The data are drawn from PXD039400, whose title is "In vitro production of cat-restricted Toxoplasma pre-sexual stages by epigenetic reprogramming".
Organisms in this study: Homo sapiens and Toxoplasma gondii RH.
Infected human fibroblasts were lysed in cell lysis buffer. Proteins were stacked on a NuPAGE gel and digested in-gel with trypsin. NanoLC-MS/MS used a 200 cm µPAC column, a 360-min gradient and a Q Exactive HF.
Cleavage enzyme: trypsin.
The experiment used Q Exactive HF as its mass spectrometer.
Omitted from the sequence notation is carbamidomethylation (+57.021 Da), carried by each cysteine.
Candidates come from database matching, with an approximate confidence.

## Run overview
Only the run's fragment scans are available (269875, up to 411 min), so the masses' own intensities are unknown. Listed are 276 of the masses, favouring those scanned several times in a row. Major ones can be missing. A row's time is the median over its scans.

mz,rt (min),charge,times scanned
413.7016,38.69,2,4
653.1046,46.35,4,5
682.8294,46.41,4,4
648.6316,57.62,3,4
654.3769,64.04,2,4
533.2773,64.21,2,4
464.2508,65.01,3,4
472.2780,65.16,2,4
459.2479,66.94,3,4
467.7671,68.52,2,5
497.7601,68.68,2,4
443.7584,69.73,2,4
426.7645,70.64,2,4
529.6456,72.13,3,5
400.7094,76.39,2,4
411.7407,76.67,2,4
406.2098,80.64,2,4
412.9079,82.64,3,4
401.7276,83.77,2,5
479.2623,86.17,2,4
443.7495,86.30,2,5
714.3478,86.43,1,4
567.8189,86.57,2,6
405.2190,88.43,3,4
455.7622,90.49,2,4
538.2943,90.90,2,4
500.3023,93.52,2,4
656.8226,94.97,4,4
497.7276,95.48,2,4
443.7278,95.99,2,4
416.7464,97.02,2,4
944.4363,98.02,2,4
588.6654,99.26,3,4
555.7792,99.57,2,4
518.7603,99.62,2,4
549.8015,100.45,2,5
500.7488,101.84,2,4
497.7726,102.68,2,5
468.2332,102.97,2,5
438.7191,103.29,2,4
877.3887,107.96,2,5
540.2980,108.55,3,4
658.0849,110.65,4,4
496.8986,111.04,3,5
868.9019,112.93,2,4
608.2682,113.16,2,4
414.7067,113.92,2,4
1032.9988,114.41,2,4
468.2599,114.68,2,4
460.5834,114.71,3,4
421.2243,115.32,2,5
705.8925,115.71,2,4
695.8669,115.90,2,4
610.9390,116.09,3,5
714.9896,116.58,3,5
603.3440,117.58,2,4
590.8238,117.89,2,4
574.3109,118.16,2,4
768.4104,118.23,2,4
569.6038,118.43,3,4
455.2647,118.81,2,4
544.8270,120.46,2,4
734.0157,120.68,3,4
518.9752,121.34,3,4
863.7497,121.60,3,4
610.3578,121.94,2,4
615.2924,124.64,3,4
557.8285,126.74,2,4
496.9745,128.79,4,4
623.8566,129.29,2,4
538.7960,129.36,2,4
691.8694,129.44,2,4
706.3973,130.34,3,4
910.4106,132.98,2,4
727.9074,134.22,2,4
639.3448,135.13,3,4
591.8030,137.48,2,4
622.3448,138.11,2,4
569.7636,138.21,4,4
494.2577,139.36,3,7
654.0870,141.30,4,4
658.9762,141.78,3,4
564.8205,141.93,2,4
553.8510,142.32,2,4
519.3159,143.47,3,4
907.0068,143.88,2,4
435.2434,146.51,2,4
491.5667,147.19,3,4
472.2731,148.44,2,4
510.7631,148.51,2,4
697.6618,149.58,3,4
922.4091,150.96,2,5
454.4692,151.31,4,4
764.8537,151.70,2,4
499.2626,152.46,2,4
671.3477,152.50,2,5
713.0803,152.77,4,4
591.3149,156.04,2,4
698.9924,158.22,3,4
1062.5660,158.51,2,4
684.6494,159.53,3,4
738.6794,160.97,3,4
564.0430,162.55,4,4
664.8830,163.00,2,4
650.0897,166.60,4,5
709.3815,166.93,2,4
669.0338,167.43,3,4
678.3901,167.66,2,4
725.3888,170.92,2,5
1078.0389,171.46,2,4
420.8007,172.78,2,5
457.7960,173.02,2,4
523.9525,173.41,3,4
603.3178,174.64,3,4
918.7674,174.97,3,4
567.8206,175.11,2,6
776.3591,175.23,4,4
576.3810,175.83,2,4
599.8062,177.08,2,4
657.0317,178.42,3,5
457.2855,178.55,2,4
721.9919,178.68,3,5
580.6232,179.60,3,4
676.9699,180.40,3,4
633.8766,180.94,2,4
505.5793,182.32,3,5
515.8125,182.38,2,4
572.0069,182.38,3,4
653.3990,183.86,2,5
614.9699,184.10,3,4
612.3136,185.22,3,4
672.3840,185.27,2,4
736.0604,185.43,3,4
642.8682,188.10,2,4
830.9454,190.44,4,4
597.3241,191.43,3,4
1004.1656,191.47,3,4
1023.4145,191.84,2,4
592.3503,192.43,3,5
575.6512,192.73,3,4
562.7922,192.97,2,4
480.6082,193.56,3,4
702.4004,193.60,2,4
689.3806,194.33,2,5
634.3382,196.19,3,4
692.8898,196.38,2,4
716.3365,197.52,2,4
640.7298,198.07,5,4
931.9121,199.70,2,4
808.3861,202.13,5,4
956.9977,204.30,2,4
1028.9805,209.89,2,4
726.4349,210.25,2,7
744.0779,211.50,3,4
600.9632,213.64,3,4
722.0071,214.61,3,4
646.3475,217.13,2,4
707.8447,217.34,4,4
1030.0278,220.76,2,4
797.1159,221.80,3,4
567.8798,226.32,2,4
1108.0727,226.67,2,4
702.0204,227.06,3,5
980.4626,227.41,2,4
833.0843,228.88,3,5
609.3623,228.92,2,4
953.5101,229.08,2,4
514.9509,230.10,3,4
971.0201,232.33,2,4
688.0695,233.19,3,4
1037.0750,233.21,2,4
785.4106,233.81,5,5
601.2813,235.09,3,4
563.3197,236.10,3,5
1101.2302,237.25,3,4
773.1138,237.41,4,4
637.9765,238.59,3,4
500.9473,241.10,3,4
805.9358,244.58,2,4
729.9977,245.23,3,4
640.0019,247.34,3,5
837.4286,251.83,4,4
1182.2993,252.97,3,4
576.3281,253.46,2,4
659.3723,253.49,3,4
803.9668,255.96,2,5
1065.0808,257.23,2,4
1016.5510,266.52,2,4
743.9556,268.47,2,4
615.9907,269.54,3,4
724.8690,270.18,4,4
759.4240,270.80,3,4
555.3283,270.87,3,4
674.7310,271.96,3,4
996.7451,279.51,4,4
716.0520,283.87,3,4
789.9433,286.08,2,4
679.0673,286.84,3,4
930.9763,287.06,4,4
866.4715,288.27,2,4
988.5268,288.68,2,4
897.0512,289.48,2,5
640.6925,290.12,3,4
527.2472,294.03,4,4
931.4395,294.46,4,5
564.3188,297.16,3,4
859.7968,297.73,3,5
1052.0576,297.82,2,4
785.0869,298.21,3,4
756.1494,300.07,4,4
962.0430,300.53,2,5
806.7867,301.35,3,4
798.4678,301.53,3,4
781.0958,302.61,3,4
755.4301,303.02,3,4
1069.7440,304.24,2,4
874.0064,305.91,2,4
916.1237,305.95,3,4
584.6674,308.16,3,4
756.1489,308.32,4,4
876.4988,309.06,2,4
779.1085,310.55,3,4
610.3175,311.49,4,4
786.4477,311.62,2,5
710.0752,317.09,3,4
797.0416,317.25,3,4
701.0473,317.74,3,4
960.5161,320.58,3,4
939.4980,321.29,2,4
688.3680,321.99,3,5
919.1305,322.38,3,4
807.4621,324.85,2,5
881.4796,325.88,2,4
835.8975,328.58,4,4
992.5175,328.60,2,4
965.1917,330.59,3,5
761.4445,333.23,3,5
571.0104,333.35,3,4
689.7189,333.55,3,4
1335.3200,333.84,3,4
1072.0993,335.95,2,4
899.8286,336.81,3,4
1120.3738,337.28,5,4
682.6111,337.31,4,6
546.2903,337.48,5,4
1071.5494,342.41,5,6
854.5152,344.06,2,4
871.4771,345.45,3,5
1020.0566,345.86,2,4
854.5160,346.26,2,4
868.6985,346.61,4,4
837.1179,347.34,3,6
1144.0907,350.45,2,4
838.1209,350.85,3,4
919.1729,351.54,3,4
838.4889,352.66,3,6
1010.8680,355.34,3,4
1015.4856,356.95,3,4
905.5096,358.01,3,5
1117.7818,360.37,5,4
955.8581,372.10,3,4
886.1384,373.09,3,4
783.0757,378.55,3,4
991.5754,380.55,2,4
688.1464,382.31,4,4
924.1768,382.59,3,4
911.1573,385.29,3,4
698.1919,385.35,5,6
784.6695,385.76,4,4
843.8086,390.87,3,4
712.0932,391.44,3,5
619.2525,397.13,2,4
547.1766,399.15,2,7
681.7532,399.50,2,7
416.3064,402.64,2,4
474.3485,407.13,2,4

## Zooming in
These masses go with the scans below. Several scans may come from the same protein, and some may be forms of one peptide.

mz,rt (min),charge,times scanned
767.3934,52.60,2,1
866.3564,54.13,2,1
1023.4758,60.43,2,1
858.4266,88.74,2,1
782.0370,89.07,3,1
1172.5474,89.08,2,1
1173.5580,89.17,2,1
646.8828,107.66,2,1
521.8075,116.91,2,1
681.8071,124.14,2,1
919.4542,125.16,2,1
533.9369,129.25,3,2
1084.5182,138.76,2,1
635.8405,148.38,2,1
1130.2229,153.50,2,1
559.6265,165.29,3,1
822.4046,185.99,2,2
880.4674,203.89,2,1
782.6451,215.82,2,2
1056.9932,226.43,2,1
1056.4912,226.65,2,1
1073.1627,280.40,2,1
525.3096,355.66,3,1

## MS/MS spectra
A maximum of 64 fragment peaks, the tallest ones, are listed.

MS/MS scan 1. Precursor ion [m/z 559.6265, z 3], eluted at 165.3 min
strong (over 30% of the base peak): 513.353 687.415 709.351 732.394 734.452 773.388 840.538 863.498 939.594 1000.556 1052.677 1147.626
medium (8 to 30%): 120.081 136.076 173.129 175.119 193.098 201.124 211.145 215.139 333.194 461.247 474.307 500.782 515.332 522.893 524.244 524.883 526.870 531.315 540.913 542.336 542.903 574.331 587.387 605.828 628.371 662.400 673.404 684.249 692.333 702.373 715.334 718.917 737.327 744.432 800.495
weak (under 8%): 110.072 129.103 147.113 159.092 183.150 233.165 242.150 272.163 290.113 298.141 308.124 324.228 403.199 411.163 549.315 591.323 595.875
Assigned peaks: y7 863.498; y6 734.452; y11-H2O²⁺ 709.351; y8 1000.556; y12-H2O²⁺ 773.388; y9 1147.626; y1 175.119; immonium F 120.081; y5 587.387; y8²⁺ 500.782; y4 474.307; b2 242.150; immonium H 110.072
Candidate sequences:
1. IQQCFHEFIVSLR	firm

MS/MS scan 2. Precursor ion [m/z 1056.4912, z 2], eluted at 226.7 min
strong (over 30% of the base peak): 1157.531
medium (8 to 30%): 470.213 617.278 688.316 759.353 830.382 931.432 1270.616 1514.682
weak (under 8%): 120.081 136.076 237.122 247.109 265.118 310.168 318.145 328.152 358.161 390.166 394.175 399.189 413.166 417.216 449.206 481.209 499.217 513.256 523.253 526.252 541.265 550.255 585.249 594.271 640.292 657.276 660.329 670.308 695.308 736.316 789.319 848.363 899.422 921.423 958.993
Assigned peaks: y10 1157.531; y13 1514.682; y11 1270.616; y5 688.316; y8 931.432; y4 617.278; y6 759.353; y7 830.382; y3 470.213; internal PETAAA 541.265; b4-H2O 481.209; internal DEL 358.161; internal FSVD 449.206; b2 265.118; b6-H2O 695.308; b4 499.217; b3-H2O 394.175; b2-H2O 247.109; immonium F 120.081; internal PETA 399.189; a2 237.122; internal PET 328.152; immonium Y 136.076
Candidate sequences:
1. YTFSVDELPETAAAFCYK	firm

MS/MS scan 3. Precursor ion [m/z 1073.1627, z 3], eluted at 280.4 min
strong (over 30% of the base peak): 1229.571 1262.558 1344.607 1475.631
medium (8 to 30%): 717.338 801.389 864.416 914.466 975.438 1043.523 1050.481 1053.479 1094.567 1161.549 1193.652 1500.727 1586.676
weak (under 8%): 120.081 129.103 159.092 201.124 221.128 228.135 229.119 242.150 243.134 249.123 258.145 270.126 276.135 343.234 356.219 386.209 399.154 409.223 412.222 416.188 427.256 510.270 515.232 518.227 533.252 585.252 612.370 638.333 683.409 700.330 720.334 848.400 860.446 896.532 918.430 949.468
Assigned peaks: y11 1262.558; y12-NH3 1344.607; y6 717.338; y9 1050.481; y7 864.416; b8 975.438; b4-NH3 585.252; y4 533.252; b3 416.188; internal FQ 276.135; internal PDGE 399.154; immonium F 120.081; immonium W 159.092; internal FT 249.123; y3-H2O 386.209; y2-NH3 258.145; y1-H2O 129.103; internal FT-CO 221.128; internal NI 228.135
Candidate sequences:
1. QTWWSTANINEFTFQVPDGEFPSEEQK isolated at M+2	good

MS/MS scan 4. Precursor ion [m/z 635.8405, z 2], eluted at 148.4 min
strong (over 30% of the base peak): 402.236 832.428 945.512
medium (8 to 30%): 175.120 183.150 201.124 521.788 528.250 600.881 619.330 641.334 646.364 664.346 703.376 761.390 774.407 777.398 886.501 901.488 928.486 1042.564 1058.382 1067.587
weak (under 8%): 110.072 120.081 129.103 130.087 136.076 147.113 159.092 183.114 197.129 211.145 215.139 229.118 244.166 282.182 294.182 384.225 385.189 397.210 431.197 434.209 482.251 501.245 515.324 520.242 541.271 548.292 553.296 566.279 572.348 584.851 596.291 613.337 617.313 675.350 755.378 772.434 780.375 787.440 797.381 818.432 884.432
Assigned peaks: y8 832.428; y9 945.512; y4 402.236; y10 1042.564; y7 761.390; y6 646.364; internal PL-CO 183.150; a2 201.124; internal PLADML 641.334; y10²⁺ 521.788; y9-NH3 928.486; internal PLADM 528.250; internal PL 211.145; internal PLAD 397.210; y1-H2O 129.103; y5 515.324; y1 147.113; b2 229.118; y4-H2O 384.225; y1-NH3 130.087; internal PLA 282.182; internal LADM 431.197; internal VP 197.129
Candidate sequences:
1. EVPLADMLPSAK	firm

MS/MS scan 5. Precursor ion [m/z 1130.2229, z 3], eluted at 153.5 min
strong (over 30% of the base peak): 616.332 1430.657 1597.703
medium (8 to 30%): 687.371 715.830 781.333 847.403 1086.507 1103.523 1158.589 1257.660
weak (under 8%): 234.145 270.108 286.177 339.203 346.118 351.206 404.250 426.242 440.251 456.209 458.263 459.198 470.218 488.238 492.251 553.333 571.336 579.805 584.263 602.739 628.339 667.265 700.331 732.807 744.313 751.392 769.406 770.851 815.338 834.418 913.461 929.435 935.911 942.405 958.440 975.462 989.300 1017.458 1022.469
Assigned peaks: y13 1430.657; y6 616.332; b12 1257.660; y8 847.403; y10-NH3 1086.507; y13²⁺ 715.830; y7 687.371; y10 1103.523; b11 1158.589; y9 975.462; y9-NH3 958.440; b8-H2O 769.406; y17-H2O²⁺ 935.911; y14-H2O²⁺ 770.851; y4 404.250; b6-H2O 553.333; internal QPTE 456.209; b5 458.263; b6 571.336; b5-H2O 440.251; b11²⁺ 579.805; y2 234.145; y9²⁺ 488.238; internal PDG 270.108; b3 286.177; internal GCQ 346.118; b4-H2O 339.203
Candidate sequences:
1. ALTATLSEEKNVLEIGCQPTEQQCAPDGLSK isolated at M+1	good

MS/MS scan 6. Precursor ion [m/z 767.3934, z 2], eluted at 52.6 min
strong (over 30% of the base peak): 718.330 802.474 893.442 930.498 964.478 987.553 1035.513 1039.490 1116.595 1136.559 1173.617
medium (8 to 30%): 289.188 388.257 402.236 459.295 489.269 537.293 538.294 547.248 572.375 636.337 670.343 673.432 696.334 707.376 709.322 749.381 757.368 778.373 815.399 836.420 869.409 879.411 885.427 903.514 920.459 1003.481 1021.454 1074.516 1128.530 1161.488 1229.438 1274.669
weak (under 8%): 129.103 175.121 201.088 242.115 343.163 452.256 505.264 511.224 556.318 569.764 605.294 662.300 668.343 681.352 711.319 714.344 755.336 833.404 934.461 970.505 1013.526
Assigned peaks: y10 987.553; y12 1173.617; y11 1116.595; y8 802.474; y13 1274.669; y7 673.432; y5 459.295; b12-H2O 1128.530; y3 289.188; y4 388.257; y6 572.375; b4-H2O 343.163; b3-H2O 242.115; y1-H2O 129.103
Candidate sequences:
1. SATTGEGQETLAVAAK	firm
Further peaks fit a co-eluting peptide: AEAQTAAGEAFSPASK (2+, m/z 768.37): b2 201.088; y4 402.236; y5 489.269; y6 636.337; y7 707.376; y8 836.420; y9 893.442; y10 964.478; y11 1035.513; y12 1136.559

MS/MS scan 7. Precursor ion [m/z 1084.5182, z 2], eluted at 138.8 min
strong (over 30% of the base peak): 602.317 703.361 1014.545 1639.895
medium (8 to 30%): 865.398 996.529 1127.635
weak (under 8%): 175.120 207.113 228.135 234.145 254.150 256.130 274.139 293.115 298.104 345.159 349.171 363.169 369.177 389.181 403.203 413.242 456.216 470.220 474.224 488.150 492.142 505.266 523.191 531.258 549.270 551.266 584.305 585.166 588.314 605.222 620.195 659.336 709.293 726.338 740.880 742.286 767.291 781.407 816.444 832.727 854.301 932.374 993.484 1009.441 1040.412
Assigned peaks: y10 1014.545; y6 602.317; y7 703.361; y16-NH3²⁺ 865.398; y11 1127.635; y10-H2O 996.529; y8 816.444; b9 1040.412; internal CDTD 492.142; internal PGVD 369.177; y5 505.266; y6-H2O 584.305; b6 709.293; b5 549.270; b5-H2O 531.258; y3 349.171; b4-H2O 403.203; b3-H2O 256.130; internal SFQ 363.169; y2 234.145; b3 274.139; internal PTLT 413.242; internal PGV 254.150
Candidate sequences:
1. SVSFQCDTDIPTLTPGVDSK isolated at M+1	firm

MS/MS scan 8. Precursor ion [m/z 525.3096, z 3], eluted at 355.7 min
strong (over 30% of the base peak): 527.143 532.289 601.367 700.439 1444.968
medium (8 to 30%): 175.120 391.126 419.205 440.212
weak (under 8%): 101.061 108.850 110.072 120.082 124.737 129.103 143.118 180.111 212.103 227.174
Assigned peaks: y6 700.439; y5 601.367; b4 532.289; b3 419.205; y1 175.120; immonium F 120.082; internal LL 227.174
Candidate sequences:
1. RFDLLTQVAELLR	good

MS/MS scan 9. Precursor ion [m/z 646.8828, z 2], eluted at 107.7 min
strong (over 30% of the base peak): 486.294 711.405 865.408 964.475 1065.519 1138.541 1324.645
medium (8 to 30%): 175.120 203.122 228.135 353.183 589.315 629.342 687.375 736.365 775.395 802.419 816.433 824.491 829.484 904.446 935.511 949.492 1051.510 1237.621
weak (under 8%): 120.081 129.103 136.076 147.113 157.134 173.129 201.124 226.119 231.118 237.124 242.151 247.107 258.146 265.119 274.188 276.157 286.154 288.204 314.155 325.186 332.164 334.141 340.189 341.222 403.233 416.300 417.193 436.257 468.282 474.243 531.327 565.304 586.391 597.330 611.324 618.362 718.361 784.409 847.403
Assigned peaks: y6 711.405; y4 486.294; y7 824.491; b2 228.135; b3 341.222; y4-H2O 468.282; internal PQPIE 565.304; y1-H2O 129.103; internal PIE 340.189; y5-NH3 597.330; internal IPQP 436.257; y2 276.157; y2-H2O 258.146; y1 147.113
Candidate sequences:
1. VQLQIPQPIEK	firm

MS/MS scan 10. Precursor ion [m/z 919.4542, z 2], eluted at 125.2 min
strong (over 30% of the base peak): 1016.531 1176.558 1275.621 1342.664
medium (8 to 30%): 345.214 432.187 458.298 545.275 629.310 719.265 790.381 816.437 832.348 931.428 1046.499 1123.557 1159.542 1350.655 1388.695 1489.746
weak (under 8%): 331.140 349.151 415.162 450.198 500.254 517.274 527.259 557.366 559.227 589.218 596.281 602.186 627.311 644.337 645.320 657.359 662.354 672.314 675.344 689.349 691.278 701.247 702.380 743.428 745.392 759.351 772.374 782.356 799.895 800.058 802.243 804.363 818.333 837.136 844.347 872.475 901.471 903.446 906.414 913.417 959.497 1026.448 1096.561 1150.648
Assigned peaks: y11 1176.558; y12 1275.621; y10 1016.531; y13 1388.695; y14 1489.746; y3 345.214; y11-NH3 1159.542; b4-H2O 432.187; y4 458.298; y12-H2O²⁺ 629.310; b5-H2O 545.275; b6-H2O 644.337; y7 743.428; b3 349.151; b7-H2O 804.363; b4 450.198; y9 959.497; y10-NH3²⁺ 500.254; b6-NH3 645.320; b3-H2O 331.140; y5 557.366; y8 872.475; b6 662.354; y14²⁺ 745.392
Candidate sequences:
1. NSFTLVCGSEGEVLPTK	firm

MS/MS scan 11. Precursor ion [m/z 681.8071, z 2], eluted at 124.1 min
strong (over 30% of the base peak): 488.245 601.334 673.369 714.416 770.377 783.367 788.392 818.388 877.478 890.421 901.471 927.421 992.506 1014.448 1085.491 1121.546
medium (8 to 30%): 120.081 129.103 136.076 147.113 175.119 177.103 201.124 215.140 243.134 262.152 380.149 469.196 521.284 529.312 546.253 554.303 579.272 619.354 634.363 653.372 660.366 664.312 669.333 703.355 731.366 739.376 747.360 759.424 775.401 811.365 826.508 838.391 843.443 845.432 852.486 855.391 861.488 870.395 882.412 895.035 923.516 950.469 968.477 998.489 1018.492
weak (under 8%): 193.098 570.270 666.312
Assigned peaks: y8 927.421; y10 1085.491; y6 783.367; y7 870.395; y4 579.272; y1 175.119; immonium F 120.081
Candidate sequences:
1. EFGTGSGFMCIR isolated at M+1	good

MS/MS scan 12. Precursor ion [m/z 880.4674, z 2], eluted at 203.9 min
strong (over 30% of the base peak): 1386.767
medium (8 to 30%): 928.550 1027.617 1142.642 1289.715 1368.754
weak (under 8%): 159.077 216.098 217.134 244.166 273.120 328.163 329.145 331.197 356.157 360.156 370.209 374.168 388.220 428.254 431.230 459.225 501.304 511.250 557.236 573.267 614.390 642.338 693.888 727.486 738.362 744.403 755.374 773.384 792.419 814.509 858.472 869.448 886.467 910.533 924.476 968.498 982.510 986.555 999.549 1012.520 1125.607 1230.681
Assigned peaks: y13 1386.767; y11 1142.642; y9 928.550; y12 1289.715; y10 1027.617; y13-H2O 1368.754; y8 814.509; y13²⁺ 693.888; y6 614.390; y5 501.304; y4 388.220; internal PFD 360.156; b4 374.168; y15-H2O²⁺ 792.419; y2 244.166; y4-H2O 370.209; y9-H2O 910.533; internal PFDVN 573.267; internal PFDV 459.225; internal NT 216.098; b3 273.120; b4-H2O 356.157; internal NSLL 428.254; y3 331.197; b2 159.077; internal DVN 329.145
Candidate sequences:
1. SANTPFDVNSLLIGSPK	firm

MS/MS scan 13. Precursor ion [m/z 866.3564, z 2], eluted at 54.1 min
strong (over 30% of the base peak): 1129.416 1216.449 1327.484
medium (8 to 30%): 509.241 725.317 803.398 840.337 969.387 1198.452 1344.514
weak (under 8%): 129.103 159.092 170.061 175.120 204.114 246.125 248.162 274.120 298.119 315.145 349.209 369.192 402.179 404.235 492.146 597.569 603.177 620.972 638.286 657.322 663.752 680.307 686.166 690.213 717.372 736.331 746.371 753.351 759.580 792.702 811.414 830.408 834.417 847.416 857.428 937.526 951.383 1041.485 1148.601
Assigned peaks: y10 1216.449; y11-NH3 1327.484; y9 1129.416; y8 969.387; y11 1344.514; y6 725.317; y7 840.337; y4 509.241; y10-H2O 1198.452; y11-H2O²⁺ 663.752; immonium W 159.092; y8-H2O 951.383; b3-H2O 369.192; internal SW 274.120; internal WQ 315.145; y5 638.286; internal SWQ 402.179; y3 349.209; internal SW-CO 246.125; y2 248.162; y1-H2O 129.103
Candidate sequences:
1. ISWQSCEDSECTTK isolated at M+1	firm

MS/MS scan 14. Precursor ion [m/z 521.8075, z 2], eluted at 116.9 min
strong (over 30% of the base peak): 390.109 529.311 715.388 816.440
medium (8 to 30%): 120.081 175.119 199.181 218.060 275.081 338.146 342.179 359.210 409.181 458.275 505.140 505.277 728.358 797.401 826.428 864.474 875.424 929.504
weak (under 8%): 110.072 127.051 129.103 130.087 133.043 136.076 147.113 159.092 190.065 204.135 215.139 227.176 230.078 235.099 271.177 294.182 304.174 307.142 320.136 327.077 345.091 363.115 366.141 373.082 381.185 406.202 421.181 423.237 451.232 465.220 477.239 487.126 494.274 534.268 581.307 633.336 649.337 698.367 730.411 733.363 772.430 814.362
Assigned peaks: y7 816.440; y5 529.311; y6 715.388; y4 458.275; y3 359.210; a2 199.181; y1 175.119; y3-NH3 342.179; b2 227.176; y6-NH3 698.367; internal LT 215.139; immonium W 159.092
Candidate sequences:
1. LLTWAVPSR	firm

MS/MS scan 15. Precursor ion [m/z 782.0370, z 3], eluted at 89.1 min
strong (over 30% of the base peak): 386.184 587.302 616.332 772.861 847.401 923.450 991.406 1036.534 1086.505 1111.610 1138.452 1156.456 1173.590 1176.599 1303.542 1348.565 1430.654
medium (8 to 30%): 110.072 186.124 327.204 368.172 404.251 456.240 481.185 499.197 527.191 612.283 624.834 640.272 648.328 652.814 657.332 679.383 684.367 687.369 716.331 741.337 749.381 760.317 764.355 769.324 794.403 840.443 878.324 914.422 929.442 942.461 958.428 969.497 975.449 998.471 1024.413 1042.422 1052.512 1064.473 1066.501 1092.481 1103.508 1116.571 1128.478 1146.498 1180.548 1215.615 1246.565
Assigned peaks: y6 616.332; y13 1430.654; y8 847.401; y10-NH3 1086.505; y7 687.369; y9 975.449; b8 914.422; y10 1103.508; y9-NH3 958.428; b4 456.240; a2 186.124; y4 404.251; b3 327.204
Candidate sequences:
1. NVLEIGCQPTEQQCAPDGLSK	good

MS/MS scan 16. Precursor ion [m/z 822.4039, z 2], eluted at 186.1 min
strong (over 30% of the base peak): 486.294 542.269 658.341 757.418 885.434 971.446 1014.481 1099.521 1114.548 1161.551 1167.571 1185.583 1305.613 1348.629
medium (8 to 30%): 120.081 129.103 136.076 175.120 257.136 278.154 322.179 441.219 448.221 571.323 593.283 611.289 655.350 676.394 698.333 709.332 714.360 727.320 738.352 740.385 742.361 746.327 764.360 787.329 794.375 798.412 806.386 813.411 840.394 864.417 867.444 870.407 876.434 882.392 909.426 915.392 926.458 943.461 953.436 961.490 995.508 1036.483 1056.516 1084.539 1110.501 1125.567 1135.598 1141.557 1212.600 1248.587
Assigned peaks: b9-H2O 971.446; y11 1305.613; y9 1161.551; y8 1014.481; b11-H2O 1185.583; y7 885.434; y4 542.269; b10-H2O 1084.539; y3 441.219; y10 1248.587; b8-H2O 870.407; immonium Y 136.076; y5 655.350; immonium F 120.081; y2 278.154; b3-NH3 322.179; y1-H2O 129.103
Candidate sequences:
1. QPLGSFEETLTYMK	firm

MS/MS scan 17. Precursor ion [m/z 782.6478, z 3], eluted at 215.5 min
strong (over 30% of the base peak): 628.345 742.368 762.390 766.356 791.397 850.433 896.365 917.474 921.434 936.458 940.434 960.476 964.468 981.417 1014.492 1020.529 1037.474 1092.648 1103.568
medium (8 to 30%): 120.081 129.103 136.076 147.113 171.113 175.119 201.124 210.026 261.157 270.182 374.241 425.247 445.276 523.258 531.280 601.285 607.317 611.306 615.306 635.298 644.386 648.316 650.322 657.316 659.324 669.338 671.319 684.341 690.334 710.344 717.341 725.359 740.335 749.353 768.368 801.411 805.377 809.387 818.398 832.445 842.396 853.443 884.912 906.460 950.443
Assigned peaks: none
Candidate sequences: unknown

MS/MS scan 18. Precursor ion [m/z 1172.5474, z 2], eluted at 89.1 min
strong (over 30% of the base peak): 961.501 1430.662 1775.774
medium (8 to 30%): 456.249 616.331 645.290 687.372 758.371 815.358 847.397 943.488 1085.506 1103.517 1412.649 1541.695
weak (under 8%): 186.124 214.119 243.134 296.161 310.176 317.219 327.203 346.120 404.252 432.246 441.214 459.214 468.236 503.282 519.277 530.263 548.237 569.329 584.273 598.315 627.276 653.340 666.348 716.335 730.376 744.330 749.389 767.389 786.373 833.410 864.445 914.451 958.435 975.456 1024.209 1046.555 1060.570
Same neutral mass as scan 15, at another charge and at about the same time. The peaks in common include that scan's b4, y4, y6, y7, y8, y9, y10 and y13.
Assigned peaks: y13 1430.662; y16 1775.774; y6 616.331; y10 1103.517; b4 456.249; y8 847.397; y14-NH3 1541.695; y7 687.372; y13-H2O 1412.649; y10-H2O 1085.506; y9 975.456; y9-NH3 958.435; b3 327.203; b2 214.119; a2 186.124; y4 404.252; b8 914.451; internal LE 243.134; y6-H2O 598.315; b5 569.329; b3-NH3 310.176; y5 519.277; internal GCQ 346.120
Candidate sequences:
1. NVLEIGCQPTEQQCAPDGLSK	firm

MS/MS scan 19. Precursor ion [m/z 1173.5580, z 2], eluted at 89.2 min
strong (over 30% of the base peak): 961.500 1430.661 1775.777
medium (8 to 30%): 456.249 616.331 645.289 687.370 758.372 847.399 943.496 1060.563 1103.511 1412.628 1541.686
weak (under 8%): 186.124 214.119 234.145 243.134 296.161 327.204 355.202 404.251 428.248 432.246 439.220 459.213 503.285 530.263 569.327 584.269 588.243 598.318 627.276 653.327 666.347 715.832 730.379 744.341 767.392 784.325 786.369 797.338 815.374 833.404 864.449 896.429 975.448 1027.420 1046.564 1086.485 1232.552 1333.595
Assigned peaks: y13 1430.661; y16 1775.777; y6 616.331; y13-H2O 1412.628; y14-NH3 1541.686; y8 847.399; y10 1103.511; b4 456.249; y7 687.370; y10-NH3 1086.485; y11 1232.552; y12 1333.595; b3 327.204; y9 975.448; b2 214.119; y4 404.251; internal PTEQQ 584.269; a2 186.124; b7 786.369; y13²⁺ 715.832; y6-H2O 598.318; b8-H2O 896.429; internal LE 243.134; b5 569.327; a4 428.248; b4-NH3 439.220; y2 234.145
Candidate sequences:
1. NVLEIGCQPTEQQCAPDGLSK isolated at M+2	firm

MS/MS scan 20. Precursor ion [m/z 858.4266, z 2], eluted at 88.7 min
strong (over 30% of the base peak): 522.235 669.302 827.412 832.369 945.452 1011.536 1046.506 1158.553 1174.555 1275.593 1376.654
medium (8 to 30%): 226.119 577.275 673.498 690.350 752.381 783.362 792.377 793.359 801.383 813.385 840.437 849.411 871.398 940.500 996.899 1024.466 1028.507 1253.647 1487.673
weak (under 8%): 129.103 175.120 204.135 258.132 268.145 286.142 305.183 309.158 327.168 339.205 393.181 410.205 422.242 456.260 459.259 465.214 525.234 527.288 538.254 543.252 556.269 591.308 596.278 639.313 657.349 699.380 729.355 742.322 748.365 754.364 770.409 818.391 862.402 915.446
Assigned peaks: y9 1046.506; y7 832.369; y12 1376.654; y6 669.302; y11 1275.593; y8 945.452; y5 522.235; y10 1174.555; y14-H2O²⁺ 792.377; y14²⁺ 801.383; y13-NH3 1487.673; prec-NH3²⁺ 849.411; internal PQ 226.119; y4 465.214; internal PQT 327.168; internal PQT-H2O 309.158; internal PQTTQ 556.269; b7 770.409; y3 305.183; y1-H2O 129.103; b4-H2O 422.242; b3 339.205; y2 204.135
Candidate sequences:
1. LPQTTQTIYFGCTGK isolated at M+1	firm

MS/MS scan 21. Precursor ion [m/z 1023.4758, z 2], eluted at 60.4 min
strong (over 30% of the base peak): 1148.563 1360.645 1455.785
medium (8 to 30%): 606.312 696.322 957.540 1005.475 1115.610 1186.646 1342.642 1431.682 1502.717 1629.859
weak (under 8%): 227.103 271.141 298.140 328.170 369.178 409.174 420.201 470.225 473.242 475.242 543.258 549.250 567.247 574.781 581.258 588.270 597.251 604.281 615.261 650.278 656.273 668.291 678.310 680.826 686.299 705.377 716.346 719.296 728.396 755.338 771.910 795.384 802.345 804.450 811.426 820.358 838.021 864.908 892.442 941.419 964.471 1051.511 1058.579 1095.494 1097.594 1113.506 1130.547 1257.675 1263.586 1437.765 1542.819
Assigned peaks: y13 1360.645; y11 1148.563; y14 1431.682; y15 1502.717; y13-H2O 1342.642; y6 606.312; y12 1263.586; internal PEA 298.140; y7 705.377; y11-H2O 1130.547; b7-H2O 668.291; internal PEAA 369.178; y9 964.471; y17²⁺ 864.908; b7 686.299; y14²⁺ 716.346; y8 804.450; y13²⁺ 680.826; internal EP 227.103; y10 1051.511; b6 615.261; b6-H2O 597.251; internal PDPSCV 656.273; internal PSCVV 543.258; internal PEAAPD 581.258; y11²⁺ 574.781
Candidate sequences:
1. TSEPEAAPDPSCVVGETATK	firm

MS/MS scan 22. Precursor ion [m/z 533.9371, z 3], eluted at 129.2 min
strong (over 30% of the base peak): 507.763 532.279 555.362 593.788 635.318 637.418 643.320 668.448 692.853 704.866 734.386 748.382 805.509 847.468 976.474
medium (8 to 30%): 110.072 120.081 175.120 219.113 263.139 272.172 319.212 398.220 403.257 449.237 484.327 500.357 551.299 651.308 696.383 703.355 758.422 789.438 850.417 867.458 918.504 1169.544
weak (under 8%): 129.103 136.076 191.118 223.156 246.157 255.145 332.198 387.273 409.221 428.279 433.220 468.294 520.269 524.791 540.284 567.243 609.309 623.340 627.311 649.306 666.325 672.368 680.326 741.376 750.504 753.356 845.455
Assigned peaks: y10²⁺ 643.320; y7²⁺ 507.763; y9²⁺ 593.788; y11²⁺ 692.853; y9-NH3 1169.544; y5-NH3 703.355; immonium F 120.081; y6-NH3 850.417; y1 175.120; y6 867.458; y2 272.172; y3 428.279; immonium Y 136.076; y4-NH3 540.284; y2-NH3 255.145
Candidate sequences:
1. NTVVGDFFYERPR	firm
Further peaks fit a co-eluting peptide: FALVWGSSAK (2+, m/z 533.29): b2 219.113; b3 332.198; y5 449.237; y6 635.318; y7 734.386; y8 847.468; y9 918.504

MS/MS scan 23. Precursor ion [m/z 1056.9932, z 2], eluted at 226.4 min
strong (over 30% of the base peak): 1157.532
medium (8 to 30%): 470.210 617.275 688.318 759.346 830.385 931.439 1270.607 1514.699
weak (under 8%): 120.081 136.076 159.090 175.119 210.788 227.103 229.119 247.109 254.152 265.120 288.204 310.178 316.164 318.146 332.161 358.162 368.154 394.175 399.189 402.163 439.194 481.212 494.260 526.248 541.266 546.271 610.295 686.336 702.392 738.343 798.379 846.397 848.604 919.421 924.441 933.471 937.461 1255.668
Assigned peaks: y10 1157.532; y8 931.439; y4 617.275; y11 1270.607; y5 688.318; y13 1514.699; y3 470.210; y7 830.385; y6 759.346; y16²⁺ 924.441; y14-H2O²⁺ 798.379; b4-H2O 481.212; internal PETAAA 541.266; b2 265.120; immonium F 120.081; immonium Y 136.076; internal DEL 358.162; b3-H2O 394.175; internal PE 227.103; internal PETA 399.189; y2 310.178; b2-H2O 247.109
Candidate sequences:
1. YTFSVDELPETAAAFCYK isolated at M+1	firm

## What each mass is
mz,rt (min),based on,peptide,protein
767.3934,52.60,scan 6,SATTGEGQETLAVAAK,SRS53A (A0A0F7VCM1)
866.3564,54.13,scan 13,ISWQSCEDSECTTK isolated at M+1,SAG-related sequence SRS30D (A0A7J6K4H1)
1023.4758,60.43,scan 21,TSEPEAAPDPSCVVGETATK,SAG-related sequence SRS30D (A0A7J6K4H1)
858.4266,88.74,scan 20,LPQTTQTIYFGCTGK isolated at M+1,SRS53A (A0A0F7VCM1)
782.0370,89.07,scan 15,NVLEIGCQPTEQQCAPDGLSK,SAG-related sequence SRS30D (A0A7J6K4H1)
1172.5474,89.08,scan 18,NVLEIGCQPTEQQCAPDGLSK,SAG-related sequence SRS30D (A0A7J6K4H1)
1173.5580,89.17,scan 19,NVLEIGCQPTEQQCAPDGLSK isolated at M+2,SAG-related sequence SRS30D (A0A7J6K4H1)
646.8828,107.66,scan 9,VQLQIPQPIEK,Transmembrane protein (A0A125YP60)
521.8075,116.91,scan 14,LLTWAVPSR,Transmembrane protein (A0A125YP60)
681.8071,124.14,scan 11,EFGTGSGFMCIR isolated at M+1,Transmembrane protein (A0A125YP60)
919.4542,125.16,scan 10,NSFTLVCGSEGEVLPTK,SAG-related sequence SRS30D (A0A7J6K4H1)
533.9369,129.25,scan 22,NTVVGDFFYERPR,Transmembrane protein (A0A125YP60)
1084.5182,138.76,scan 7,SVSFQCDTDIPTLTPGVDSK isolated at M+1,SRS53A (A0A0F7VCM1)
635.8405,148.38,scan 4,EVPLADMLPSAK,SRS53A (A0A0F7VCM1)
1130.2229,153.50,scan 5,ALTATLSEEKNVLEIGCQPTEQQCAPDGLSK isolated at M+1,SAG-related sequence SRS30D (A0A7J6K4H1)
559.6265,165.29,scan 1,IQQCFHEFIVSLR,Transmembrane protein (A0A125YP60)
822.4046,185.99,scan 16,QPLGSFEETLTYMK,Transmembrane protein (A0A125YP60)
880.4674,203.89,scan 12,SANTPFDVNSLLIGSPK,SAG-related sequence SRS30D (A0A7J6K4H1)
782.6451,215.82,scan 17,unknown,-
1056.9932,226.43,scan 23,YTFSVDELPETAAAFCYK isolated at M+1,SRS53A (A0A0F7VCM1)
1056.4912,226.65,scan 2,YTFSVDELPETAAAFCYK,SRS53A (A0A0F7VCM1)
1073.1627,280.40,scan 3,QTWWSTANINEFTFQVPDGEFPSEEQK isolated at M+2,SAG-related sequence SRS30D (A0A7J6K4H1)
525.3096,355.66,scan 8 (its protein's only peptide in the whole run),RFDLLTQVAELLR,"Protease, putative (A0A0F7V8C6) (rests on one peptide)"

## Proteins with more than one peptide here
- Scans 1, 9, 11, 14, 16 and 22: 6 peptides of Transmembrane protein (TGVEG_289880, A0A125YP60, Toxoplasma gondii). These scans cover residues 301-314, 496-506, 545-553, 611-622, 915-927 and 1083-1095 of its 1326 residues.
- Scans 2, 4, 6, 7, 20 and 23: 5 peptides of SRS53A (BN1205_100490, A0A0F7VCM1, Toxoplasma gondii). These scans cover residues 109-139, 182-201, 211-222 and 230-247 of its 306 residues.
- Scans 3, 5, 10, 12, 13, 15, 18, 19 and 21: 7 peptides of SAG-related sequence SRS30D (TGRH88_078810, A0A7J6K4H1, Toxoplasma gondii). These scans cover residues 97-116, 129-159, 180-210, 278-294 and 325-351 of its 418 residues.